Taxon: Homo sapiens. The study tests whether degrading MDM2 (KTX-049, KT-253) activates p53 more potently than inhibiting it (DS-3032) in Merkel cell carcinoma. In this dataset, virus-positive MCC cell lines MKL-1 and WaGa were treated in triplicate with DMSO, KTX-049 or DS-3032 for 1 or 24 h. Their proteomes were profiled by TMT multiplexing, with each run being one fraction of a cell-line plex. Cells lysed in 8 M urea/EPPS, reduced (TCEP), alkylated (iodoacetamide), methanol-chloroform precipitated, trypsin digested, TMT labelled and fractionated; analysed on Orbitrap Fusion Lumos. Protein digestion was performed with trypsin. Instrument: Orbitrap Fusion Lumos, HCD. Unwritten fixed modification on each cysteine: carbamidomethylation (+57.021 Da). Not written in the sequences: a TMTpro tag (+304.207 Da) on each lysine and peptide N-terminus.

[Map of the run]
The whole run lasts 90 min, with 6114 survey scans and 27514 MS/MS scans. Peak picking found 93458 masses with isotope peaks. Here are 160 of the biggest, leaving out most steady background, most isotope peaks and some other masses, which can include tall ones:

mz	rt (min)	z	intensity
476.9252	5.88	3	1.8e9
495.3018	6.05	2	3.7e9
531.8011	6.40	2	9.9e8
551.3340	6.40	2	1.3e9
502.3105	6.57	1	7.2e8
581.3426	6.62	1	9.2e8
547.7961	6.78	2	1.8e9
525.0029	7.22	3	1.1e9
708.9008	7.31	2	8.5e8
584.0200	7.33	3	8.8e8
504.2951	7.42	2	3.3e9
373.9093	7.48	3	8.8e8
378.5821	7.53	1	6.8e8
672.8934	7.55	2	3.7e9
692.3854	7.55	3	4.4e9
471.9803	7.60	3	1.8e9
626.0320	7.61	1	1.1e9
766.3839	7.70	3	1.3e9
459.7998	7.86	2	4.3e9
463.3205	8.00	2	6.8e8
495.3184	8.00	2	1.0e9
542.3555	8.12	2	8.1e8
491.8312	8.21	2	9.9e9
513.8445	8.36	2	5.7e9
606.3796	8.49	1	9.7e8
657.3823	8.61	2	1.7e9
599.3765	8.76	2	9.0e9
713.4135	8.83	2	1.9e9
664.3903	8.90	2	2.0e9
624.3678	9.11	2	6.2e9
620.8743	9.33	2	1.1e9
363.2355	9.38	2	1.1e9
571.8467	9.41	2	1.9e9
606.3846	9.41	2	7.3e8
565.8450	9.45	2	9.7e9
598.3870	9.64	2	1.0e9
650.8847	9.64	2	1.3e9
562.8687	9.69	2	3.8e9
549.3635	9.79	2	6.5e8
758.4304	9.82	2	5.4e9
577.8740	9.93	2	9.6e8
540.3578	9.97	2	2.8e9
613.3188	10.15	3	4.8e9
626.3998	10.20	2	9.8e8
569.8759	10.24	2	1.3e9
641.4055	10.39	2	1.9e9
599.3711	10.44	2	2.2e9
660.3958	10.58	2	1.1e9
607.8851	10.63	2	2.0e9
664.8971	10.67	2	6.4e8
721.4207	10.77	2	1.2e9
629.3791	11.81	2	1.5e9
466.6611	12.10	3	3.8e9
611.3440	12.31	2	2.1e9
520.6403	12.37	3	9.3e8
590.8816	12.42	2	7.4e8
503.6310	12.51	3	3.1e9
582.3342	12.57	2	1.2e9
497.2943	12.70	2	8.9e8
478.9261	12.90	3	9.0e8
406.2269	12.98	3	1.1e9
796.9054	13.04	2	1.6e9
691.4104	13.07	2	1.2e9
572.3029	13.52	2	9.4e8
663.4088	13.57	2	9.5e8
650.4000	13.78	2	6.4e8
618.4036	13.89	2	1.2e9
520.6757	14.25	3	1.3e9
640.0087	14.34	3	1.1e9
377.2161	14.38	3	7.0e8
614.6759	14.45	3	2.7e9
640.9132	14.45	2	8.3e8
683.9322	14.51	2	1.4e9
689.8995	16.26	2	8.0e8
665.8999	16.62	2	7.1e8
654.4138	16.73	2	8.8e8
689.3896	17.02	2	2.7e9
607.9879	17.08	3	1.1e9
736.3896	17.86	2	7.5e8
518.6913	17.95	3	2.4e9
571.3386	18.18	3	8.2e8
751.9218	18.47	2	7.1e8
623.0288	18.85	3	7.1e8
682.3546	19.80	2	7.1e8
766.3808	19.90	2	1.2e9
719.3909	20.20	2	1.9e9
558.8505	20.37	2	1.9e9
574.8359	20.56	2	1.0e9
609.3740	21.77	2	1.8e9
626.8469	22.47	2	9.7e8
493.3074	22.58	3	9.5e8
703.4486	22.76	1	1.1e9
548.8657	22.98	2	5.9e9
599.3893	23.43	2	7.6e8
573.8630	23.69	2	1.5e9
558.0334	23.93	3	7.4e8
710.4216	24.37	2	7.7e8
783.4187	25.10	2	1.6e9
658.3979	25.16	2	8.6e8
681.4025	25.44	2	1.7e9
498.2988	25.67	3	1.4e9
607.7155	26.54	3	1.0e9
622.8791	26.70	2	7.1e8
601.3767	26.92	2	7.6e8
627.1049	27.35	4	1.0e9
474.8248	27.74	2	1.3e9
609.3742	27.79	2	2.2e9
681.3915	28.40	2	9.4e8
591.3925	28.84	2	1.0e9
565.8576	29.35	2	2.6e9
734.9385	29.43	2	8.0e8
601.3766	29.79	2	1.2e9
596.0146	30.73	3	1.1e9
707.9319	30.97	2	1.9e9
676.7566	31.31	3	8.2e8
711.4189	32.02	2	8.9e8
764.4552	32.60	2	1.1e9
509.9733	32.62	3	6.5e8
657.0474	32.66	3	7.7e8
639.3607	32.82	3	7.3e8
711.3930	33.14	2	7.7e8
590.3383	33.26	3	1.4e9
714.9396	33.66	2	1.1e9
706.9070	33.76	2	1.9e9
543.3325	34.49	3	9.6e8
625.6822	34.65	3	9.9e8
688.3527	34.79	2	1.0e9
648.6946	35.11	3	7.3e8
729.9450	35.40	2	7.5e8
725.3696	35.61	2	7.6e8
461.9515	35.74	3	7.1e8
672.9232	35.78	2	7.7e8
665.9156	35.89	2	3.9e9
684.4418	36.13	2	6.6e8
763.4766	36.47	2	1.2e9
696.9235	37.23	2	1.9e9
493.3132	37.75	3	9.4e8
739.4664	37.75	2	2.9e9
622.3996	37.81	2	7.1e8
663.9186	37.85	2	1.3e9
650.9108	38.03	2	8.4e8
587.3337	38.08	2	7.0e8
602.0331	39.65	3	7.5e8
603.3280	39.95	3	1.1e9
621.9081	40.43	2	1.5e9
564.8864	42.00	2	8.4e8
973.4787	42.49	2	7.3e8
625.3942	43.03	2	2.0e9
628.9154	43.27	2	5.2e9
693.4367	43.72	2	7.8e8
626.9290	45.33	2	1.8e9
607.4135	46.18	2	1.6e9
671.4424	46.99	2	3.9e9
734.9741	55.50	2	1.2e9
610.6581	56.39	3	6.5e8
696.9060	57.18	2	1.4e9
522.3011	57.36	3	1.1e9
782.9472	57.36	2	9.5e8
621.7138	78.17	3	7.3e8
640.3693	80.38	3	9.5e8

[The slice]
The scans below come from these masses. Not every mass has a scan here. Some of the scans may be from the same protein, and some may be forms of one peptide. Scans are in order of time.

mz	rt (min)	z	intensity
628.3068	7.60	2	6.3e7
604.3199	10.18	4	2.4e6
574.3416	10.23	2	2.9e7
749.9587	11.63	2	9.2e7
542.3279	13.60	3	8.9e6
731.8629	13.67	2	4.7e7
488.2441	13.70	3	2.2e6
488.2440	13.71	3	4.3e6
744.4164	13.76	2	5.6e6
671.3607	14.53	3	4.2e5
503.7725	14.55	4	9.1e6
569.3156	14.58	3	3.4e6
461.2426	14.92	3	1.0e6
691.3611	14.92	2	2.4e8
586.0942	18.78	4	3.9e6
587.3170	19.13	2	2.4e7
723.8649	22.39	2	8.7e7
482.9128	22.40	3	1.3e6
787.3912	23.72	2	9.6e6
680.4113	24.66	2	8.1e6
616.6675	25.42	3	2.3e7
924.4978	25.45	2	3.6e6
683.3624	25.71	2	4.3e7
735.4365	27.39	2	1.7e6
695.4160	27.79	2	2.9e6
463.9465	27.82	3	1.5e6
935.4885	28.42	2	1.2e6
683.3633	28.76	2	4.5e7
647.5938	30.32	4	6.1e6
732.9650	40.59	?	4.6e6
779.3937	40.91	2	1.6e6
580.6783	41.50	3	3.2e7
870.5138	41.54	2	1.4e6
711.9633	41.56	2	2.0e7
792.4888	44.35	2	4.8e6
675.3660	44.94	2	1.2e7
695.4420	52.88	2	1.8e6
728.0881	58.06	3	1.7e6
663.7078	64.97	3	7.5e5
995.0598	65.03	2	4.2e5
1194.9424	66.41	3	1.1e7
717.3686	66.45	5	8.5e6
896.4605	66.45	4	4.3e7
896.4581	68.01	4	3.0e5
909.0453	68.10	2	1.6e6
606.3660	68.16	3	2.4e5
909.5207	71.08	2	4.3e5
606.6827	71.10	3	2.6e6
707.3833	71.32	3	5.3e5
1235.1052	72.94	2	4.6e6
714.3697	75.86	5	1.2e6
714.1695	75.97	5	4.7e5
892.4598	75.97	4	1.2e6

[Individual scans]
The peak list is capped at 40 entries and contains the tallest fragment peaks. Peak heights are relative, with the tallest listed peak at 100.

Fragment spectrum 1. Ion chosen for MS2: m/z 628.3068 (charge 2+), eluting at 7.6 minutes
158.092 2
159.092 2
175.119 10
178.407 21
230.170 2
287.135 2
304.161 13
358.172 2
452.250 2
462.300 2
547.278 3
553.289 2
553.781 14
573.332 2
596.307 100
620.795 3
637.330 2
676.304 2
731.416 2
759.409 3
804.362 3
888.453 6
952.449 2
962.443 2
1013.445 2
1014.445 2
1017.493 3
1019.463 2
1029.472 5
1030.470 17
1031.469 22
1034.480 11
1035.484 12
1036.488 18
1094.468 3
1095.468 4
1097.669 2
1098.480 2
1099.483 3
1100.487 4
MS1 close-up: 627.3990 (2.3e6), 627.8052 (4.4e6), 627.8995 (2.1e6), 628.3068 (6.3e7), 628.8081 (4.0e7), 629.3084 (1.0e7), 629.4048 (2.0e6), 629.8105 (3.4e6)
Rank 1: M[+15.9949]QGWEER
Match probability: 0.90
Also possible: none close
Peak annotations:
y1	175.119
y2	304.161
y5	676.304
y6	804.362
b1	452.250
b3	637.330
b5	952.449
y1-NH3	158.092
y2-NH3	287.135
b3-CH4SO	573.332
b4-CH4SO	759.409
b5-CH4SO	888.453
b6-CH4SO	1017.493
precursor-CH4SO++	596.307
imm W	159.092

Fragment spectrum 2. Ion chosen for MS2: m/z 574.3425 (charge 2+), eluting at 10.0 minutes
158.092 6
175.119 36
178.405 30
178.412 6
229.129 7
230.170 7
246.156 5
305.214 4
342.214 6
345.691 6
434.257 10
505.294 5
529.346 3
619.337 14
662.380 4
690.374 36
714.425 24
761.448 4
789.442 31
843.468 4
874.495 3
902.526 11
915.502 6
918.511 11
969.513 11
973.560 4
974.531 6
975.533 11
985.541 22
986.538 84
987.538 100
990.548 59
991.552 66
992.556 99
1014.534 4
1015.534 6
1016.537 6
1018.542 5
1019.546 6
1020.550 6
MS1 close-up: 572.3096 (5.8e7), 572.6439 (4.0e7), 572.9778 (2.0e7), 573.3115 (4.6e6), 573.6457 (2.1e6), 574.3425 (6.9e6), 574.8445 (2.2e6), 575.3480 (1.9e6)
Rank 1: EANAVLAR
Match probability: 0.99
Also possible: none close
Peak annotations:
y1	175.119
y2	246.156
y5	529.346
y7	714.425
b1	434.257
b2	505.294
b3	619.337
b4	690.374
b5	789.442
b6	902.526
b7	973.560
y1-NH3	158.092
y2-NH3	229.129
y3-NH3	342.214
a4	662.380
a5	761.448
tag ion	305.214

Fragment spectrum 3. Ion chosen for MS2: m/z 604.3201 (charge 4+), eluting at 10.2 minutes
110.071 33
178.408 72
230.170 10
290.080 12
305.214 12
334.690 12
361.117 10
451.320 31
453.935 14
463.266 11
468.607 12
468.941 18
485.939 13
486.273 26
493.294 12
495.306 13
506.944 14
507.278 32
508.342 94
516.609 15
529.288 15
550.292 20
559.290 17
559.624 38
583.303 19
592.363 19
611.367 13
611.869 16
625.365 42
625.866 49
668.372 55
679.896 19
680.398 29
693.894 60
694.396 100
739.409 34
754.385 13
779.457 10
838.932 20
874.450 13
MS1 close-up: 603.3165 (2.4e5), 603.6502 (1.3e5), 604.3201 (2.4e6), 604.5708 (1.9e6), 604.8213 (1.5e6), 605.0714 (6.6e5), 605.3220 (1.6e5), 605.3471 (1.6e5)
Rank 1: TSVLQRPYHCEACGK
Match probability: 0.99
Also possible: none close
Peak annotations:
y1	451.320
y2	508.342
y3	668.372
y3++	334.690
y4	739.409
b2	493.294
b3	592.363
b6++	495.306
b8++	625.365
b9++	693.894
b11+++	559.290
int CEA	361.117
imm H	110.071
tag ion	305.214
b8++ isotope	625.866
b9++ isotope	694.396

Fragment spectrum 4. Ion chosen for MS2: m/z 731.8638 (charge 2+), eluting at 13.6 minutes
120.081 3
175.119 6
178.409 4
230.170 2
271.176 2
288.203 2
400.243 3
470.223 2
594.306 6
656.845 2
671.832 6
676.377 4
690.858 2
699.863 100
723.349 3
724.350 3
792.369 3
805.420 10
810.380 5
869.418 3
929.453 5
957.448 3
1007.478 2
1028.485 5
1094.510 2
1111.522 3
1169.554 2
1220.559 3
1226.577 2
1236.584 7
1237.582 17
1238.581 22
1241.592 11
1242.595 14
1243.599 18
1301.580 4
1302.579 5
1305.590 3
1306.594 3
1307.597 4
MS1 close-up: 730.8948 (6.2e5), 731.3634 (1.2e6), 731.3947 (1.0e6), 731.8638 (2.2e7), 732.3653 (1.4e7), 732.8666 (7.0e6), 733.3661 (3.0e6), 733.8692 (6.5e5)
Rank 1: SSDESFAM[+15.9949]IR
Match probability: 0.90
Also possible: none close
Peak annotations:
y1	175.119
y2	288.203
y7	869.418
b3	594.306
b4	723.349
b5	810.380
b6	957.448
b7	1028.485
y2-NH3	271.176
y6-CH4SO	676.377
y7-CH4SO	805.420
y9-CH4SO	1007.478
b5-H2O	792.369
b8-CH4SO	1111.522
a6	929.453
precursor-CH4SO++	699.863
imm F	120.081

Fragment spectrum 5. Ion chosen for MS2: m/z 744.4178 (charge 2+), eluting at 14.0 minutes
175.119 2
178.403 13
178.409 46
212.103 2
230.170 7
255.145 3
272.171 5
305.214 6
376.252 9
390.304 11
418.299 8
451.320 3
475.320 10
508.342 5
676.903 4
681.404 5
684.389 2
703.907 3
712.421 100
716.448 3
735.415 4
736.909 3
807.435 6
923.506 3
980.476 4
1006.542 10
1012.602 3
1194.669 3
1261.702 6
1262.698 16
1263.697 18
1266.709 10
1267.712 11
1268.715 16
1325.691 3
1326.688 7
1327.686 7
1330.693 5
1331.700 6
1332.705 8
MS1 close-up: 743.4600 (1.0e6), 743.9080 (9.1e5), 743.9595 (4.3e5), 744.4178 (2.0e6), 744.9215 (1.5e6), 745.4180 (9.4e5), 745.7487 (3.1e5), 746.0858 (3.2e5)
Rank 1: IM[+15.9949]NQPNVVPR
Match probability: 0.70
Also possible: none close
Peak annotations:
y1	175.119
y2	272.171
y6	681.404
y8	923.506
b1	418.299
b4	807.435
y2-NH3	255.145
y9-CH4SO	1006.542
a1	390.304
precursor-CH4SO++	712.421
precursor-H2O++	735.415
tag ion	305.214

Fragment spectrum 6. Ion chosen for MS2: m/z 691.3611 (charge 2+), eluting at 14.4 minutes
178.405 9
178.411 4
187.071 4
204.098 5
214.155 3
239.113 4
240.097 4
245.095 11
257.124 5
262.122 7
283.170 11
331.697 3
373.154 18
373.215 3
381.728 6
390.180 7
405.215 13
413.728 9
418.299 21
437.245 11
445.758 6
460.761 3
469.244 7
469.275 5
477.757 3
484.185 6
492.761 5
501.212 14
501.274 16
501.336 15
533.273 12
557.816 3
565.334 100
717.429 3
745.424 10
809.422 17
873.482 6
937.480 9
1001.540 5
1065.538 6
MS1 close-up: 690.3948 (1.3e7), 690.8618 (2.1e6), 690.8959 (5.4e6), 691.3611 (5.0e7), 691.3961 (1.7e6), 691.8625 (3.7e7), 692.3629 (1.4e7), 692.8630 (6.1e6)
Rank 1: LM[+15.9949]PM[+15.9949]QQIAN
Match probability: 0.99
Also possible: none close
Peak annotations:
y2	204.098
b1	418.299
b2	565.334
b4	809.422
b5	937.480
b6	1065.538
y2-NH3	187.071
b2-CH4SO	501.336
b4-CH4SO	745.424
b5-CH4SO	873.482
b6-CH4SO	1001.540
int PM[+15.9949]Q	373.154
int PM[+15.9949]QQ	501.212

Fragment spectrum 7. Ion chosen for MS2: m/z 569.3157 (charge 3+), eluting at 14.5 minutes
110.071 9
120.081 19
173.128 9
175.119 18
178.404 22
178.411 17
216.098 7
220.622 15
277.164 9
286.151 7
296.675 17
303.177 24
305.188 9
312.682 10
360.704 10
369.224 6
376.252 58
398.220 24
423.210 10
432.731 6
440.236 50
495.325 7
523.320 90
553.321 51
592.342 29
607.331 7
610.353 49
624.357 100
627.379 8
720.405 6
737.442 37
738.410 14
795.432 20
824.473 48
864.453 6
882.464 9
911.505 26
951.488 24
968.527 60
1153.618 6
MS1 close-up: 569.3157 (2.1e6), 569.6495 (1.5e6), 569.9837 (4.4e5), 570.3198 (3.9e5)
Rank 1: AFSQGSSLALHQR
Match probability: 0.99
Also possible: none close
Peak annotations:
y1	175.119
y2	303.177
y3	440.236
y3++	220.622
y4	553.321
y4++	277.164
y5	624.357
y5++	312.682
y6	737.442
y6++	369.224
y7	824.473
y8	911.505
y9	968.527
b1	376.252
b2	523.320
b3	610.353
b4	738.410
b5	795.432
b6	882.464
b9	1153.618
y2-NH3	286.151
y3-NH3	423.210
y5-NH3	607.331
b3-H2O	592.342
b4-H2O	720.405
b6-H2O	864.453
b7-H2O	951.488
a2	495.325
int SQ	216.098
imm H	110.071
imm F	120.081

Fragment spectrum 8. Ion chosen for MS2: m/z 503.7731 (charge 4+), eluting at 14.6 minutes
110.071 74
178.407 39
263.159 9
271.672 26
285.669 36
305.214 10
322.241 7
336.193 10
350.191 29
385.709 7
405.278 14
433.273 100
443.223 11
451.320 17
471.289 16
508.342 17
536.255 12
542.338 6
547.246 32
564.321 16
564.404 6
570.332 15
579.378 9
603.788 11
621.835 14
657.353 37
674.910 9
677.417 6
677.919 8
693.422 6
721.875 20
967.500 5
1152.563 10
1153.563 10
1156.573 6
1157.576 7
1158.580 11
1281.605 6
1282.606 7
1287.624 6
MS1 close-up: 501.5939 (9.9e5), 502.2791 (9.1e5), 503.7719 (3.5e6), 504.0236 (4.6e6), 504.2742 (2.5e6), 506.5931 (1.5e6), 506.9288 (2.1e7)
Rank 1: QHEADADLINAGK with a sodium ion in place of a proton (+21.982 Da) (unlocalised)
Match probability: 0.90
Also possible: none close
Peak annotations:
y1	451.320
y2	508.342
y3	579.378
y4	693.422
y8++	564.321
y9++	621.835
y10++	657.353
y11++	721.875
b1	433.273
b2	570.332
b2++	285.669
b3++	350.191
b4++	385.709
b5++	443.223
b7++	547.246
b8++	603.788
a1	405.278
a2	542.338
imm H	110.071
tag ion	305.214

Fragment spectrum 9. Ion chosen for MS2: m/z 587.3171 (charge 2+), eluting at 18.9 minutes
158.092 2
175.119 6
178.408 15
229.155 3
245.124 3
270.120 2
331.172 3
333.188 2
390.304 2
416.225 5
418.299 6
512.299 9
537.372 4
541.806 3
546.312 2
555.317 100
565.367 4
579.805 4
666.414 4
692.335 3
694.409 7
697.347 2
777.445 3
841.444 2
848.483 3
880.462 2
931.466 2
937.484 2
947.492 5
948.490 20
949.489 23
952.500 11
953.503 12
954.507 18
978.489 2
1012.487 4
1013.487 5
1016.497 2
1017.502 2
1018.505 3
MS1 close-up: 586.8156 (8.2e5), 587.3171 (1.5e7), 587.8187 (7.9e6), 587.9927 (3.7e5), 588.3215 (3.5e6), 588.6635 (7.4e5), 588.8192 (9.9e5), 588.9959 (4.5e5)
Rank 1: LFEM[+15.9949]ASR
Match probability: 0.90
Also possible: none close
Peak annotations:
y1	175.119
y3	333.188
b1	418.299
b2	565.367
b3	694.409
b4	841.444
y1-NH3	158.092
y2-NH3	245.124
y4-CH4SO	416.225
y6-CH4SO	692.335
b4-CH4SO	777.445
b5-CH4SO	848.483
a1	390.304
a2	537.372
a3	666.414
precursor-CH4SO++	555.317

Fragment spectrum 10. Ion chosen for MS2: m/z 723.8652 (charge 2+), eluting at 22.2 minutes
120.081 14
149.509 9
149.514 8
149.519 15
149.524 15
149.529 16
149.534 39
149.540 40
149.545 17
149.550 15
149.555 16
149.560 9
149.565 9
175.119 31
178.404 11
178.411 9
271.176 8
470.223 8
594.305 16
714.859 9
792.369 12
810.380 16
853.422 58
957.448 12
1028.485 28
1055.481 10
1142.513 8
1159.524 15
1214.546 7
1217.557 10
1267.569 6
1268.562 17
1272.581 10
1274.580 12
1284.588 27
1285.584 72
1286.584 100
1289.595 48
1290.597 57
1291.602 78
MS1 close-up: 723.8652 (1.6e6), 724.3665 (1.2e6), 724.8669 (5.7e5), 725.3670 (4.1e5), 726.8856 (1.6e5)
Against scan 4, this peptide measures about 16.00 Da lighter. Recurring here: scan 4's b3, b5, b6, b7 and y1. Shifted by that mass: scan 4's y7 to 853.422.
Rank 1: SSDESFAMIR
Match probability: 0.99
Also possible: none close
Peak annotations:
y1	175.119
y7	853.422
y9	1055.481
b3	594.305
b5	810.380
b6	957.448
b7	1028.485
b8	1159.524
y2-NH3	271.176
b5-H2O	792.369
precursor-H2O++	714.859
imm F	120.081

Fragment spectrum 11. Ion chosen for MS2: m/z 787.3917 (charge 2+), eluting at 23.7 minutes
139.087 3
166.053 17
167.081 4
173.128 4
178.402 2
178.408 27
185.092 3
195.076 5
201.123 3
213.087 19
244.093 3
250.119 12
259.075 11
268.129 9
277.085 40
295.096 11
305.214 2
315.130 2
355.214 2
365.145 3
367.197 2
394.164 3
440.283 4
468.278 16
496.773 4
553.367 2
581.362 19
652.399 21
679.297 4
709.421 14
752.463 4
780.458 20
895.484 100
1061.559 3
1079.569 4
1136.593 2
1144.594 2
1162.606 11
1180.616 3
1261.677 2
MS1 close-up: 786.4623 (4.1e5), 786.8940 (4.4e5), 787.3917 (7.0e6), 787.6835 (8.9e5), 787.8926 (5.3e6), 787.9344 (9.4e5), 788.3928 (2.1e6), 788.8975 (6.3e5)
Rank 1: YLAGADPSTVEM[+15.9949]
Match probability: 0.99
Also possible: none close
Peak annotations:
y1	166.053
y2	295.096
y3	394.164
y6	679.297
b1	468.278
b2	581.362
b3	652.399
b4	709.421
b5	780.458
b6	895.484
b8	1079.569
b9	1180.616
y2-H2O	277.085
b8-H2O	1061.559
b9-H2O	1162.606
b10-H2O	1261.677
a1	440.283
a2	553.367
a5	752.463
int PS-H2O	167.081
int TV-CO	173.128
int PS	185.092
int TV	201.123
int DP	213.087
int GAD	244.093
int AGAD	315.130
tag ion	305.214

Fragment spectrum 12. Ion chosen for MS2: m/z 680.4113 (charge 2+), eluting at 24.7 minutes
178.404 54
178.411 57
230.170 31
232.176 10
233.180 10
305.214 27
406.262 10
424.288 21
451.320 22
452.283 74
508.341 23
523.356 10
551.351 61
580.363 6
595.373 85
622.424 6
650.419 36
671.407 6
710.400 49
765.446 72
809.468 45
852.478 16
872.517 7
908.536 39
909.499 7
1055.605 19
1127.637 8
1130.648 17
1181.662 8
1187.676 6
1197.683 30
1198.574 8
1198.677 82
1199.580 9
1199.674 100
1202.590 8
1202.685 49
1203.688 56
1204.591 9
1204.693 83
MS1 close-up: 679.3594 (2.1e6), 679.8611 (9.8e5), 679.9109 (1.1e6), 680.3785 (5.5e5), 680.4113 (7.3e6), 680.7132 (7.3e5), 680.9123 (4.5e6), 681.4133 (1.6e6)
Rank 1: FVVDSGK
Match probability: 0.99
Also possible: none close
Peak annotations:
y1	451.320
y2	508.341
y3	595.373
y4	710.400
y5	809.468
y6	908.536
b1	452.283
b2	551.351
b3	650.419
b4	765.446
b5	852.478
b6	909.499
a1	424.288
a2	523.356
a3	622.424
precursor-H2O++	671.407
tag ion	305.214

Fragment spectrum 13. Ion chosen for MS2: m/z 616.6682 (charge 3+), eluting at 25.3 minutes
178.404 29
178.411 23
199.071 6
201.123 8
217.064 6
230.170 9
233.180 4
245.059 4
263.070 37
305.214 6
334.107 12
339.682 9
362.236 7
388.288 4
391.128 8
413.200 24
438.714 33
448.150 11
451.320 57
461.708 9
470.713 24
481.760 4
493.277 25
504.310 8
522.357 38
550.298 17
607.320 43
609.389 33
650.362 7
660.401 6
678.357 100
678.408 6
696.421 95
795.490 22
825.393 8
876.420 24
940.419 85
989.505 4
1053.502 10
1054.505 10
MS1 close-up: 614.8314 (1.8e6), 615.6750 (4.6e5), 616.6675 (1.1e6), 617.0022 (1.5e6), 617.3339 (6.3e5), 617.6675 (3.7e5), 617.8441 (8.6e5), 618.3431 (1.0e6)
Rank 1: GMGGAM[+15.9949]DLVSSAK
Match probability: 0.99
Also possible: none close
Peak annotations:
y1	451.320
y2	522.357
y3	609.389
y4	696.421
y5	795.490
b1	362.236
b2	493.277
b3	550.298
b4	607.320
b5	678.357
b6	825.393
b7	940.419
b8	1053.502
y4-H2O	678.408
b7-CH4SO	876.420
b8-CH4SO	989.505
a5	650.362
int M[+15.9949]D	263.070
int AM[+15.9949]D	334.107
int GAM[+15.9949]D	391.128
tag ion	305.214
b8 isotope	1054.505

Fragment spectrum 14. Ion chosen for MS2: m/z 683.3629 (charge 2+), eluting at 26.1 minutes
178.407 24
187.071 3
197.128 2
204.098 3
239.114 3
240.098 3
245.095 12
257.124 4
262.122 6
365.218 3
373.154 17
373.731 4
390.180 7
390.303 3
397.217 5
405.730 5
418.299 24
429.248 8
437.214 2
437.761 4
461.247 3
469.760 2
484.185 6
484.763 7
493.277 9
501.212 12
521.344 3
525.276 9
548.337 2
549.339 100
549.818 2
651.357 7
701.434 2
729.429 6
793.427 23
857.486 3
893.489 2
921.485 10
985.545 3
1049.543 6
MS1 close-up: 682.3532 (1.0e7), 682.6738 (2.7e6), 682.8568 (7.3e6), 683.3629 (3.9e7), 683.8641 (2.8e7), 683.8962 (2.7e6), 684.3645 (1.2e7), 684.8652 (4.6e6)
Against scan 6, this peptide measures about 16.00 Da lighter. The peaks in common include scan 6's b1 and y2. Moved by the same mass: scan 6's b2 to 549.339, b4 to 793.427, b5 to 921.485, b6 to 1049.543.
Rank 1: LMPM[+15.9949]QQIAN
Match probability: 0.99
Also possible: none close
Peak annotations:
y2	204.098
b1	418.299
b2	549.339
b4	793.427
b5	921.485
b6	1049.543
y2-NH3	187.071
b4-CH4SO	729.429
b5-CH4SO	857.486
b6-CH4SO	985.545
a1	390.303
a2	521.344
a5	893.489
int PM[+15.9949]	245.095
int QQ	257.124
int PM[+15.9949]Q	373.154
int PM[+15.9949]QQ	501.212

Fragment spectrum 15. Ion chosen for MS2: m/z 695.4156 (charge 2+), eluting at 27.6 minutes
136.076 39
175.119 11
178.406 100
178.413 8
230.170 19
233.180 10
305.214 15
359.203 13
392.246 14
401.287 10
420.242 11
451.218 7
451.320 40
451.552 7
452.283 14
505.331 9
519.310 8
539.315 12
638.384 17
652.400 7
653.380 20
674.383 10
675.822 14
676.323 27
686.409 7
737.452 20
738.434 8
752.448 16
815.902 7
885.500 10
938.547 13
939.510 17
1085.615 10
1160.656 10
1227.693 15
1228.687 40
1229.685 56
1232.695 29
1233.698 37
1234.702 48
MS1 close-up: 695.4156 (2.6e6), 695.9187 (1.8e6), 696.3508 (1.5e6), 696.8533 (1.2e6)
Rank 1: FSVVSDK
Match probability: 0.99
Also possible: none close
Peak annotations:
y1	451.320
y3	653.380
y4	752.448
y6	938.547
b1	452.283
b2	539.315
b3	638.384
b4	737.452
b6	939.510
precursor-H2O++	686.409
tag ion	305.214

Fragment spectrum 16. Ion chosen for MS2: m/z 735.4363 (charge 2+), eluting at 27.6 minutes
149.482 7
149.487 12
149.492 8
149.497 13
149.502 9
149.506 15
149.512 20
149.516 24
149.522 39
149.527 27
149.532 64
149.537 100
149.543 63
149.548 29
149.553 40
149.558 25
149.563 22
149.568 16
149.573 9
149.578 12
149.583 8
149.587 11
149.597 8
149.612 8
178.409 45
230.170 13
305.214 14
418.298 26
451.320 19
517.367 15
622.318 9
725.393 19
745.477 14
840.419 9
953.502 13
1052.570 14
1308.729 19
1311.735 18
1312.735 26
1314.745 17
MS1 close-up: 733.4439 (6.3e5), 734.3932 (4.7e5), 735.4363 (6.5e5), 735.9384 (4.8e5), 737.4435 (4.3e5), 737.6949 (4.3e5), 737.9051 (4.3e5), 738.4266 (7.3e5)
Rank 1: LVLDNCK
Match probability: 0.80
Also possible: none close
Peak annotations:
y1	451.320
y3	725.393
y4	840.419
y5	953.502
y6	1052.570
b1	418.298
b2	517.367
b4	745.477
tag ion	305.214

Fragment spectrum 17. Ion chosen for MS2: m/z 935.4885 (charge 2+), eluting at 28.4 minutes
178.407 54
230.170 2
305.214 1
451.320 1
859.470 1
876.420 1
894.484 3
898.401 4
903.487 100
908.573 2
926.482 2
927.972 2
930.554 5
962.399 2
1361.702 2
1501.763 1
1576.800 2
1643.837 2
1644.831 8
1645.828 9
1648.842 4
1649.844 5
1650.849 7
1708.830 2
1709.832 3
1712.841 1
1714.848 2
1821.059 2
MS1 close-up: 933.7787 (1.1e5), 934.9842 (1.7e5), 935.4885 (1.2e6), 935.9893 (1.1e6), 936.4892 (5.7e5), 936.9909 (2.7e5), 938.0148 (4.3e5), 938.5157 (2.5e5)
Rank 1: GM[+15.9949]GGAMDLVSSAK, carrying a sodium ion in place of a proton (+21.982 Da) at an undetermined site
Match probability: 0.35
Also possible: none close
Peak annotations:
y1	451.320
y6	908.573
y11	1361.702
b7	962.399
b7-CH4SO	898.401
precursor-CH4SO++	903.487
precursor-H2O++	926.482
tag ion	305.214

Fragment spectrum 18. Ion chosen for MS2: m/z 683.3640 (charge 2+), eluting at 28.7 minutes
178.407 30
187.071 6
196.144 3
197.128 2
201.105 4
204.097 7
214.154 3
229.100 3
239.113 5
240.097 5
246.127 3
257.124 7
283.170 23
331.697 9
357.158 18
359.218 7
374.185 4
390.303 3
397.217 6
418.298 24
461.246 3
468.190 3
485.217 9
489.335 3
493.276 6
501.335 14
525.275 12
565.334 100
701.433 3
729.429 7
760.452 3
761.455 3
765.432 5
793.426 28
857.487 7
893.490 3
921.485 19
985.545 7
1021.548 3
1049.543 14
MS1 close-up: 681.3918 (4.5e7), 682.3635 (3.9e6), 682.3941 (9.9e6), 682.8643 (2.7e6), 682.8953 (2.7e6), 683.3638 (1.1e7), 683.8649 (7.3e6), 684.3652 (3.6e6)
Same precursor as scan 14, but 3 min later. A modification may sit on another residue here, which would move the fragments between the two sites. Recurring here: that scan's b1, b4, b5, b6 and y2.
Rank 1: LM[+15.9949]PMQQIAN
Match probability: 0.99
Also possible: none close
Peak annotations:
y2	204.097
b1	418.298
b2	565.334
b4	793.426
b5	921.485
b6	1049.543
y2-NH3	187.071
b2-CH4SO	501.335
b4-CH4SO	729.429
b5-CH4SO	857.487
b6-CH4SO	985.545
a1	390.303
a4	765.432
a5	893.490
a6	1021.548
int PM-CO	201.105
int PM	229.100
int QQ	257.124
int PMQ	357.158
int PMQQ	485.217

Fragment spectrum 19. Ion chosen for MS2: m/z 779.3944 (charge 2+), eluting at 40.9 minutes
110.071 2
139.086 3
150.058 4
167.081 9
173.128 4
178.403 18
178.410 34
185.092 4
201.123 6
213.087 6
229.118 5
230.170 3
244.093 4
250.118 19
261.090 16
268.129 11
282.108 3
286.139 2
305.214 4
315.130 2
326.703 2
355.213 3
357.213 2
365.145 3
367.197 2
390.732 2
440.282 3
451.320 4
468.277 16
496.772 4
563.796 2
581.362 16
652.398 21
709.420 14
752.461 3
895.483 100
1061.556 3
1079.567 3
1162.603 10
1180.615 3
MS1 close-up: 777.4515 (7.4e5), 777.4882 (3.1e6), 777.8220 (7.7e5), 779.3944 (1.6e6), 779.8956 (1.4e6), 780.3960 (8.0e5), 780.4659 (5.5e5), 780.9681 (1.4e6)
Against scan 11, this peptide measures about 15.99 Da lighter. Shared peaks include that scan's b1, b2, b3, b4, b6, b8 and b9. Shifted by that mass: that scan's y1 to 150.058.
Rank 1: YLAGADPSTVEM
Match probability: 0.99
Also possible: none close
Peak annotations:
y1	150.058
b1	468.277
b2	581.362
b3	652.398
b4	709.420
b6	895.483
b8	1079.567
b9	1180.615
y2-H2O	261.090
b8-H2O	1061.556
b9-H2O	1162.603
a1	440.282
int PS-H2O	167.081
int TV-CO	173.128
int PS	185.092
int TV	201.123
int DP	213.087
int VE	229.118
int GAD	244.093
int PST-H2O	268.129
int PST	286.139
int AGAD	315.130
tag ion	305.214

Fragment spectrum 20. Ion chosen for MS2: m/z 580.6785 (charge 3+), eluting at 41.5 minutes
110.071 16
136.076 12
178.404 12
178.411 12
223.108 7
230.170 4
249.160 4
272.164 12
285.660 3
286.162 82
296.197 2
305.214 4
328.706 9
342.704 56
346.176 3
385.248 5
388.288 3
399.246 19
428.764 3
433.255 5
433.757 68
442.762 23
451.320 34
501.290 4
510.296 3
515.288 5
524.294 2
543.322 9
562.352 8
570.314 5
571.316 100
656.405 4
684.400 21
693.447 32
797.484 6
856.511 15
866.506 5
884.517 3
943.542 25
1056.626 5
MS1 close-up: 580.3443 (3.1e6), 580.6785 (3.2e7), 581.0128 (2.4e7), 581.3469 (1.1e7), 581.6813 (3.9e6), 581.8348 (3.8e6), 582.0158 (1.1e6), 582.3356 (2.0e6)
Rank 1: EHLLSYLEK
Match probability: 0.99
Also possible: none close
Peak annotations:
y1	451.320
y3	693.447
y4	856.511
y5	943.542
y6	1056.626
b2	571.316
b2++	286.162
b3	684.400
b3++	342.704
b4	797.484
b4++	399.246
b5	884.517
b5++	442.762
b6++	524.294
y2-H2O	562.352
b5-H2O	866.506
b5-H2O++	433.757
b6-H2O++	515.288
a2	543.322
a3	656.405
imm H	110.071
imm Y	136.076
tag ion	305.214

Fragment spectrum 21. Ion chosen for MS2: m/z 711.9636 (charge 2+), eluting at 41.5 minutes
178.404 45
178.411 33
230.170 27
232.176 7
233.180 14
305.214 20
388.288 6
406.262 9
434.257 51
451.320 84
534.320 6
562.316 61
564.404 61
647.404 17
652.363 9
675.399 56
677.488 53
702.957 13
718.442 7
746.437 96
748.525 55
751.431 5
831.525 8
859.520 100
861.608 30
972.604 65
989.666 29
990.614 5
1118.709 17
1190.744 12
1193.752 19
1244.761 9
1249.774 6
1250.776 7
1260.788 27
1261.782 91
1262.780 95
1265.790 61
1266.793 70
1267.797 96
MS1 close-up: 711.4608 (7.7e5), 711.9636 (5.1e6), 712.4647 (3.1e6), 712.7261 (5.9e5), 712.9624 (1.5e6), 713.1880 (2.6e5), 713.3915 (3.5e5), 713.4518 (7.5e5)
Rank 1: EQLALLK
Match probability: 0.85
Also possible: EQLAILK - 0.10
Peak annotations (best match):
y1	451.320
y2	564.404
y3	677.488
y4	748.525
y5	861.608
y6	989.666
b1	434.257
b2	562.316
b3	675.399
b4	746.437
b5	859.520
b6	972.604
a1	406.262
a2	534.320
a3	647.404
a4	718.442
a5	831.525
precursor-H2O++	702.957
tag ion	305.214

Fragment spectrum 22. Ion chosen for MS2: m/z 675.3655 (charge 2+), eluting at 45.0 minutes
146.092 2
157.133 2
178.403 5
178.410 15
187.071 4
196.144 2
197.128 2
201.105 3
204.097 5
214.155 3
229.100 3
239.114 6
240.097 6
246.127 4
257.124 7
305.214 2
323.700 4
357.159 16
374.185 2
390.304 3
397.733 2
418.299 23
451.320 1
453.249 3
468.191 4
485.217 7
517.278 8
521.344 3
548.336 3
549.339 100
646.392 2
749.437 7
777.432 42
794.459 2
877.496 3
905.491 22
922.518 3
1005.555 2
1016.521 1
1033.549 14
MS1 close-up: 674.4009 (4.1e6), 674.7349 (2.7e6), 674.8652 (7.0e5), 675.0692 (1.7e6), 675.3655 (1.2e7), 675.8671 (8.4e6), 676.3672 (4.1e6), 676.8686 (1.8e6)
Compared with scan 14, this peptide measures about 15.99 Da lighter. Shared peaks include that scan's b1, b2 and y2. Moved by the same mass: that scan's b4 to 777.432, b5 to 905.491, b6 to 1033.549.
Rank 1: LMPMQQIAN
Match probability: 0.99
Also possible: none close
Peak annotations:
y2	204.097
b1	418.299
b2	549.339
b3	646.392
b4	777.432
b5	905.491
b6	1033.549
y2-NH3	187.071
b6-NH3	1016.521
a1	390.304
a2	521.344
a4	749.437
a5	877.496
a6	1005.555
int MP-CO	201.105
int MP	229.100
int QQ	257.124
int PMQ	357.159
int PMQQ	485.217
tag ion	305.214

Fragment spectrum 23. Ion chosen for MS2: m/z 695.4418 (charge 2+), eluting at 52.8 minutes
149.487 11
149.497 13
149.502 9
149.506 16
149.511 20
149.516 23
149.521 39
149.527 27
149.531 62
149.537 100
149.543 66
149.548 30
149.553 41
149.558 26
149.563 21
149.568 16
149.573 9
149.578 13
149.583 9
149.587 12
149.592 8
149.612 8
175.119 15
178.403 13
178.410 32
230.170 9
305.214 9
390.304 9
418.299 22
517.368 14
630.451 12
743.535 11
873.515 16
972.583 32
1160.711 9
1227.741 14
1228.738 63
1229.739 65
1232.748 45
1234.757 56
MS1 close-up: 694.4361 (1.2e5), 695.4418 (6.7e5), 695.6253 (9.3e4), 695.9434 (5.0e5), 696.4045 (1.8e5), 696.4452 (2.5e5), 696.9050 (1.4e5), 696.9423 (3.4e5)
Rank 1: IVLLSANSIR
Match probability: 0.90
Also possible: none close
Peak annotations:
y1	175.119
y8	873.515
y9	972.583
b1	418.299
b2	517.368
b3	630.451
b4	743.535
a1	390.304
tag ion	305.214

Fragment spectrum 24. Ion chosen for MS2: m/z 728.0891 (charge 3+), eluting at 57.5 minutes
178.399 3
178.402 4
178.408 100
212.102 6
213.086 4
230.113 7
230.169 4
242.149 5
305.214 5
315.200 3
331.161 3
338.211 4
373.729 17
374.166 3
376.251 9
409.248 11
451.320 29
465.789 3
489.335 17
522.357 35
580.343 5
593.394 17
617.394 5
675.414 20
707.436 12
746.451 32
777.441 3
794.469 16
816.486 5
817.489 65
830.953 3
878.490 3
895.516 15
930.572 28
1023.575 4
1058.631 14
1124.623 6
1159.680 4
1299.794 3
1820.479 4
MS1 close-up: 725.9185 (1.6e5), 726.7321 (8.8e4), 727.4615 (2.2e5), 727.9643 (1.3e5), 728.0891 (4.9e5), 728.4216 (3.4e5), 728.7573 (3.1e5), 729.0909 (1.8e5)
Rank 1: AIWAALQTQTSNAAK
Match probability: 0.99
Also possible: none close
Peak annotations:
y1	451.320
y2	522.357
y3	593.394
y4	707.436
y5	794.469
y6	895.516
y7	1023.575
y8	1124.623
b1	376.251
b2	489.335
b3	675.414
b4	746.451
b5	817.489
b6	930.572
b7	1058.631
b8	1159.680
y5-NH3	777.441
y6-NH3	878.490
int QT-H2O	212.102
int QT	230.113
int LQ	242.149
int TQT	331.161
int TSNA	374.166
tag ion	305.214

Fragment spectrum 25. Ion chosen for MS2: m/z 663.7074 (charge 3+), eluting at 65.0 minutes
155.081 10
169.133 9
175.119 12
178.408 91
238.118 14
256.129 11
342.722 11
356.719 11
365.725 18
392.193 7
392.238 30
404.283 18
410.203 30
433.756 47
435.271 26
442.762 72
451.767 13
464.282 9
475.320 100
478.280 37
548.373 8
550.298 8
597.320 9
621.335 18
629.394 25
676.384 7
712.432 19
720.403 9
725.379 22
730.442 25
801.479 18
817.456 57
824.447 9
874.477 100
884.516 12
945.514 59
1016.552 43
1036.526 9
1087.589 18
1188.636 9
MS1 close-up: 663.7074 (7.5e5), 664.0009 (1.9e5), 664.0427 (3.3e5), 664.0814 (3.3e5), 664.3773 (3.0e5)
Rank 1: VAPGTATAAAGPVADLFR
Match probability: 0.99
Also possible: none close
Peak annotations:
y1	175.119
y3	435.271
y4	550.298
y5	621.335
y6	720.403
y7	817.456
y8	874.477
y9	945.514
y10	1016.552
y11	1087.589
y12	1188.636
b1	404.283
b2	475.320
b4	629.394
b5	730.442
b6	801.479
b5-H2O	712.432
b7-H2O	884.516
int PG	155.081
int PGT-H2O	238.118
int PGT	256.129

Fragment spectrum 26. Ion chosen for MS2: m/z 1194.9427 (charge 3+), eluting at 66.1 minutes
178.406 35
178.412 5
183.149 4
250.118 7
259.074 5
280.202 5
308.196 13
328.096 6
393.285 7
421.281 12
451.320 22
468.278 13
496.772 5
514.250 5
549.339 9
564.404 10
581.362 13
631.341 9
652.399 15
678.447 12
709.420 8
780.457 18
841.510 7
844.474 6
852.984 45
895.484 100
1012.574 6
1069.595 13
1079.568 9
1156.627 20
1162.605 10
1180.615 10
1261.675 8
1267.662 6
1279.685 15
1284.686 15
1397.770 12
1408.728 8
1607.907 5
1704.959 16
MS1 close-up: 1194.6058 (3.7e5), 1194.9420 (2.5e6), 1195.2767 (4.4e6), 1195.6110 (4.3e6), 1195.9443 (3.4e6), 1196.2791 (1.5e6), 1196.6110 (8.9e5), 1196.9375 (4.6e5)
Against scan 11, this peptide measures about 2009.04 Da heavier. The peaks in common include scan 11's b1, b2, b3, b4, b5, b6, b8 and b9.
Rank 1: YLAGADPSTVEM[+15.9949]CYPPIIQSGGNYNLK
Match probability: 0.99
Also possible: none close
Peak annotations:
y1	451.320
y2	564.404
y3	678.447
y4	841.510
y6	1012.574
y7	1069.595
y8	1156.627
y9	1284.686
y10	1397.770
y12	1607.907
y13	1704.959
y13++	852.984
b1	468.278
b2	581.362
b3	652.399
b4	709.420
b5	780.457
b6	895.484
b8	1079.568
b9	1180.615
b10	1279.685
b11	1408.728
y9-NH3	1267.662
y13-NH3++	844.474
b9-H2O	1162.605
b10-H2O	1261.675
int PPI	308.196
int PPII	421.281
int PSTVE	514.250
int PPIIQ	549.339

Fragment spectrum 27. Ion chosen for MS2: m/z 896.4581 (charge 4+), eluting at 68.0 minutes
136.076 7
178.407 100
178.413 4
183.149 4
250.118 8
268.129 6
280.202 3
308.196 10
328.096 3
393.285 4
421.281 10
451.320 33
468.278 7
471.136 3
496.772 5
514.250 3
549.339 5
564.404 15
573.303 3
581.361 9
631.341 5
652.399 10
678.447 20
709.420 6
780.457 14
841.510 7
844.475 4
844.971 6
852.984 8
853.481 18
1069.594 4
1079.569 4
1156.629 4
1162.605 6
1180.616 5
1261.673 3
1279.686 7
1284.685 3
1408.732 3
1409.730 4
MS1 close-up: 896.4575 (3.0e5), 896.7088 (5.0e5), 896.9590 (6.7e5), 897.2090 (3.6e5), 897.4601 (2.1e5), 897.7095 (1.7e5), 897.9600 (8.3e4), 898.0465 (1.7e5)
The same neutral mass as scan 26, at another charge, but 2 min later. Shared peaks include that scan's y1, y2, y3, y4, y7, y8, y9 and y13++.
Rank 1: YLAGADPSTVEM[+15.9949]CYPPIIQSGGNYNLK
Match probability: 0.99
Also possible: none close
Peak annotations:
y1	451.320
y2	564.404
y3	678.447
y4	841.510
y7	1069.594
y8	1156.629
y9	1284.685
y13++	852.984
b1	468.278
b2	581.361
b3	652.399
b4	709.420
b5	780.457
b8	1079.569
b9	1180.616
b10	1279.686
b11	1408.732
y13-NH3++	844.475
b9-H2O	1162.605
b10-H2O	1261.673
int PPI	308.196
int PPII	421.281
int M[+15.9949]CY	471.136
int PSTVE	514.250
int PPIIQ	549.339
imm Y	136.076
y13-NH3++ isotope	844.971
b11 isotope	1409.730

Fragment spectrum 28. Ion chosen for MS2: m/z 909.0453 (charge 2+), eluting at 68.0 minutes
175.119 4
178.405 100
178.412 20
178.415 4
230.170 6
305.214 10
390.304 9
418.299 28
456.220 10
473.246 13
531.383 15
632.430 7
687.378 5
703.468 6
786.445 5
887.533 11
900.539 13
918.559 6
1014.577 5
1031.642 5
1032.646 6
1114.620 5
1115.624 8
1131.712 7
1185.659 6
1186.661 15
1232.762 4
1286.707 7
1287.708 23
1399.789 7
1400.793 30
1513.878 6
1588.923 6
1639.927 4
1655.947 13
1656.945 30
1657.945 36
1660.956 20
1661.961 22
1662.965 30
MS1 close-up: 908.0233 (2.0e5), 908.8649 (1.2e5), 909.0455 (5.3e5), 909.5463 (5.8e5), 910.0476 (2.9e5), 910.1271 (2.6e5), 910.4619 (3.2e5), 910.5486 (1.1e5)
Rank 1: LLTATNLVTLPNSR
Match probability: 0.99
Also possible: none close
Peak annotations:
y1	175.119
y4	473.246
y6	687.378
y7	786.445
y10	1114.620
y11	1185.659
y12	1286.707
y13	1399.789
b1	418.299
b2	531.383
b3	632.430
b4	703.468
b6	918.559
b7	1031.642
y4-NH3	456.220
a1	390.304
precursor-NH3++	900.539
tag ion	305.214
b7 isotope	1032.646

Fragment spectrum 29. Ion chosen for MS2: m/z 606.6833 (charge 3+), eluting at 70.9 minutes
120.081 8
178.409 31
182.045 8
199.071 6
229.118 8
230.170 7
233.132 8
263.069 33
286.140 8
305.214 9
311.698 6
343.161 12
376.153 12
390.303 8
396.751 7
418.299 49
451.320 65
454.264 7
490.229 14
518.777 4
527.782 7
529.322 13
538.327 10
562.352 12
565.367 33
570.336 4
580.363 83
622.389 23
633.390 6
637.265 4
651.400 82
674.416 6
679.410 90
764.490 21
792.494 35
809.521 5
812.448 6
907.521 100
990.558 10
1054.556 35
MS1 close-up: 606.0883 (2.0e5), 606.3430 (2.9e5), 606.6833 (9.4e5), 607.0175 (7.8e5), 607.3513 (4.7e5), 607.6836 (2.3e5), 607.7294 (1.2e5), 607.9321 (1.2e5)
Rank 1: IFGGLDM[+15.9949]LAEK
Match probability: 0.99
Also possible: none close
Peak annotations:
y1	451.320
y2	580.363
y3	651.400
y4	764.490
b1	418.299
b2	565.367
b3	622.389
b4	679.410
b5	792.494
b6	907.521
b7	1054.556
y2-H2O	562.352
y3-H2O	633.390
b7-CH4SO	990.558
a1	390.303
int LD	229.118
int DM[+15.9949]	263.069
int GLD	286.140
int GGLD	343.161
int LDM[+15.9949]	376.153
imm F	120.081
tag ion	305.214

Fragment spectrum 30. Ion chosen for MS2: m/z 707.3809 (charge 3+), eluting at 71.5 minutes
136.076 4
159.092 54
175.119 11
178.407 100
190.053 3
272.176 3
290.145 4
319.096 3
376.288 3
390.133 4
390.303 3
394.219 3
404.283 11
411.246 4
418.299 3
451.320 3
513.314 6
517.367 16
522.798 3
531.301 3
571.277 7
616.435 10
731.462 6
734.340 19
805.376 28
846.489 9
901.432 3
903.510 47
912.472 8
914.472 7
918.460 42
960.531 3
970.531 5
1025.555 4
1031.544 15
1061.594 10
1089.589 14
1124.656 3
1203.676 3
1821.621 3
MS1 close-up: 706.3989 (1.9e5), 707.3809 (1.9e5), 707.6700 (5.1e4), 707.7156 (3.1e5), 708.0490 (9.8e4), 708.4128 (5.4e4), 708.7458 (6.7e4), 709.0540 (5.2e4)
Rank 1: VLVDDGWILAYCHVR
Match probability: 0.99
Also possible: none close
Peak annotations:
y1	175.119
y3	411.246
y4	571.277
y5	734.340
y6	805.376
y7	918.460
y8	1031.544
b1	404.283
b2	517.367
b3	616.435
b4	731.462
b5	846.489
b6	903.510
b7	1089.589
y3-NH3	394.219
y7-NH3	901.432
a1	376.288
a7	1061.594
imm Y	136.076
imm W	159.092

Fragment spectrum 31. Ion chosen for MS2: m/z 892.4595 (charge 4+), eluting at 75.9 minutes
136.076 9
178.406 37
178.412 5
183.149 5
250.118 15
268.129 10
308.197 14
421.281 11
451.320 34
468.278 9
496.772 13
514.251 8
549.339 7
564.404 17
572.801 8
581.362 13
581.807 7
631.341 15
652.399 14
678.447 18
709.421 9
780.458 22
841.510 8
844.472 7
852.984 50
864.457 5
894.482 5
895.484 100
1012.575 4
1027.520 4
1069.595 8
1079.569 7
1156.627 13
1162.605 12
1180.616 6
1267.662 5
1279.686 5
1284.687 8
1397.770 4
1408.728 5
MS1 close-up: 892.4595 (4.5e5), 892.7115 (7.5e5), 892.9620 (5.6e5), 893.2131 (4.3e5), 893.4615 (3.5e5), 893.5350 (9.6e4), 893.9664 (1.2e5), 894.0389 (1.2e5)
Against scan 27, this peptide measures about 15.99 Da lighter. The peaks in common include scan 27's y1, y2, y3, y4, y7, y8, y9 and y13++.
Rank 1: YLAGADPSTVEMCYPPIIQSGGNYNLK
Match probability: 0.99
Also possible: none close
Peak annotations:
y1	451.320
y2	564.404
y3	678.447
y4	841.510
y6	1012.575
y7	1069.595
y8	1156.627
y9	1284.687
y10	1397.770
y13++	852.984
b1	468.278
b2	581.362
b3	652.399
b4	709.421
b5	780.458
b6	895.484
b8	1079.569
b9	1180.616
b10	1279.686
b11	1408.728
y9-NH3	1267.662
y13-NH3++	844.472
b9-H2O	1162.605
int PPI	308.197
int PPII	421.281
int PSTVE	514.251
int PPIIQ	549.339
imm Y	136.076

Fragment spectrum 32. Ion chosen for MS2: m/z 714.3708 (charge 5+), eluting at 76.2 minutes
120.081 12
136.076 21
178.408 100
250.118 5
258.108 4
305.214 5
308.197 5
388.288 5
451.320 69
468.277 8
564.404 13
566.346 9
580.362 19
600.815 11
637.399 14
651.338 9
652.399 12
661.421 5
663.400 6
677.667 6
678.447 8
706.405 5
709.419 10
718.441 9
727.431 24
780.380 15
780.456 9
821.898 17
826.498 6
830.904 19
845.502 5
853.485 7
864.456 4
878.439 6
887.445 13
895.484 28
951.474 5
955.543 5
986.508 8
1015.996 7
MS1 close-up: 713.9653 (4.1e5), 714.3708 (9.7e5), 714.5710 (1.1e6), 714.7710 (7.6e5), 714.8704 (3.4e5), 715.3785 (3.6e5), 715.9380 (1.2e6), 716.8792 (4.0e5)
Rank 1: YLAGADPSTVEMCYPPIIQSGGNYNLK isolated at M+1
Match probability: 0.90
Also possible: none close
Peak annotations:
y1	451.320
y2	564.404
y3	678.447
b1	468.277
b3	652.399
b4	709.419
b5	780.456
b6	895.484
y3-NH3	661.421
int PPI	308.197
imm Y	136.076
tag ion	305.214

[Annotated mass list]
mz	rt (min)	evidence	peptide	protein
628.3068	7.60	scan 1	M[+15.9949]QGWEER	RRP1
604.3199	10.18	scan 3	TSVLQRPYHCEACGK	DHX34
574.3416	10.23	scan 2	EANAVLAR	REPS2
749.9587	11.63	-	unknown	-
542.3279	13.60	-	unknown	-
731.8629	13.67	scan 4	SSDESFAM[+15.9949]IR	OXCT1
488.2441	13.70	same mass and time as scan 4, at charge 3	SSDESFAM[+15.9949]IR	OXCT1
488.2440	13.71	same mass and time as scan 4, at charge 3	SSDESFAM[+15.9949]IR	OXCT1
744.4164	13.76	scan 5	IM[+15.9949]NQPNVVPR (uncertain)	UGGT1, if the peptide is right
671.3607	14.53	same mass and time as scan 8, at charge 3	QHEADADLINAGK + a sodium ion in place of a proton (+21.982 Da) (site open)	OXCT1
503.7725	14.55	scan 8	QHEADADLINAGK plus a sodium ion in place of a proton (+21.982 Da), site not determined	OXCT1
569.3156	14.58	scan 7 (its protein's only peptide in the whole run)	AFSQGSSLALHQR	ZNF835 (rests on one peptide)
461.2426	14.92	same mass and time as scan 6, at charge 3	LM[+15.9949]PM[+15.9949]QQIAN	OXCT1
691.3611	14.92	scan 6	LM[+15.9949]PM[+15.9949]QQIAN	OXCT1
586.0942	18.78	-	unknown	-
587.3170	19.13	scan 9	LFEM[+15.9949]ASR	RRP1
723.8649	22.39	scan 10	SSDESFAMIR	OXCT1
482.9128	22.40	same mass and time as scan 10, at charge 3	SSDESFAMIR	OXCT1
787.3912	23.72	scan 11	YLAGADPSTVEM[+15.9949]	SUPT16H
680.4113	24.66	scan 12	FVVDSGK	DHX34
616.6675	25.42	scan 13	GMGGAM[+15.9949]DLVSSAK	OXCT1
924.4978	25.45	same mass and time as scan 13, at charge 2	GMGGAM[+15.9949]DLVSSAK	OXCT1
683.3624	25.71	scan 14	LMPM[+15.9949]QQIAN	OXCT1
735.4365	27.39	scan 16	LVLDNCK (uncertain)	ANP32B, if the peptide is right
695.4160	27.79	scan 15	FSVVSDK	SUPT16H
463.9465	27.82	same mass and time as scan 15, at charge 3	FSVVSDK	SUPT16H
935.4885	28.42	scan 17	GM[+15.9949]GGAMDLVSSAK and a sodium ion in place of a proton (+21.982 Da), position not fixed by the fragments (only a guess)	OXCT1, if the peptide is right
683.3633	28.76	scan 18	LM[+15.9949]PMQQIAN	OXCT1
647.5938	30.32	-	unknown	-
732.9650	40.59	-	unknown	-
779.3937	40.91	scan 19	YLAGADPSTVEM	SUPT16H
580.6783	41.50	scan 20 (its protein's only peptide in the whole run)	EHLLSYLEK	TMOD3 (rests on one peptide)
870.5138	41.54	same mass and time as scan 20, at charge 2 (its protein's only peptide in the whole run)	EHLLSYLEK	TMOD3 (rests on one peptide)
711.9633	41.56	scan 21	EQLALLK	DHX34 (or a close relative)
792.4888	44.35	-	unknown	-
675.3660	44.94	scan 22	LMPMQQIAN	OXCT1
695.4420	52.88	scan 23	IVLLSANSIR	UBR5
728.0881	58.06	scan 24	AIWAALQTQTSNAAK	UGGT1
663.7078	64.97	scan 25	VAPGTATAAAGPVADLFR	REPS2
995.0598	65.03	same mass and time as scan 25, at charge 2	VAPGTATAAAGPVADLFR	REPS2
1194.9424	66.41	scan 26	YLAGADPSTVEM[+15.9949]CYPPIIQSGGNYNLK	SUPT16H
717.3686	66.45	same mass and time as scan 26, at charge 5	YLAGADPSTVEM[+15.9949]CYPPIIQSGGNYNLK	SUPT16H
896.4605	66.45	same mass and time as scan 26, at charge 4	YLAGADPSTVEM[+15.9949]CYPPIIQSGGNYNLK	SUPT16H
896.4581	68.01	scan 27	YLAGADPSTVEM[+15.9949]CYPPIIQSGGNYNLK	SUPT16H
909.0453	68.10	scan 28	LLTATNLVTLPNSR	UBR5
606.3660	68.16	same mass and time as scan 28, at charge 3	LLTATNLVTLPNSR	UBR5
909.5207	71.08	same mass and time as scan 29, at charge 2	IFGGLDM[+15.9949]LAEK	ANP32B
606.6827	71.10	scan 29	IFGGLDM[+15.9949]LAEK	ANP32B
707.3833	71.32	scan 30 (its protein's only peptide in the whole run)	VLVDDGWILAYCHVR	PREPL (rests on one peptide)
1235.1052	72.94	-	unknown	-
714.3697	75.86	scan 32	YLAGADPSTVEMCYPPIIQSGGNYNLK isolated at M+1	SUPT16H
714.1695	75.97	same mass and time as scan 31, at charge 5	YLAGADPSTVEMCYPPIIQSGGNYNLK	SUPT16H
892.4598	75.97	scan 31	YLAGADPSTVEMCYPPIIQSGGNYNLK	SUPT16H

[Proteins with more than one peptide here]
- Scans 1 and 9: 2 peptides of Ribosomal RNA processing protein 1 homolog A (RRP1, P56182). These scans cover residues 135-141 and 307-313 of its 461 residues.
- Scans 2 and 25: 2 peptides of RalBP1-associated Eps domain-containing protein 2 (REPS2, Q8NFH8). These scans cover residues 63-80 and 621-628 of its 660 residues.
- Scans 3, 12 and 21: 3 peptides of Probable ATP-dependent RNA helicase DHX34 (DHX34, Q14147). These scans cover residues 454-460, 795-801 and 1112-1126 of its 1143 residues. 1 of the peptides could also come from a close relative.
- Scans 4, 6, 8, 10, 13, 14, 18 and 22: 4 peptides of Succinyl-CoA:3-ketoacid coenzyme A transferase 1, mitochondrial (OXCT1, P55809). These scans cover residues 356-368, 381-390, 422-434 and 512-520 of its 520 residues. Scan 17 may belong here too.
- Scans 11, 15, 19, 26, 27, 31 and 32: 3 peptides of FACT complex subunit SPT16 (SUPT16H, Q9Y5B9). These scans cover residues 230-263 of its 1047 residues.
- Scans 23 and 28: 2 peptides of E3 ubiquitin-protein ligase UBR5 (UBR5, O95071). These scans cover residues 424-433 and 1258-1271 of its 2799 residues.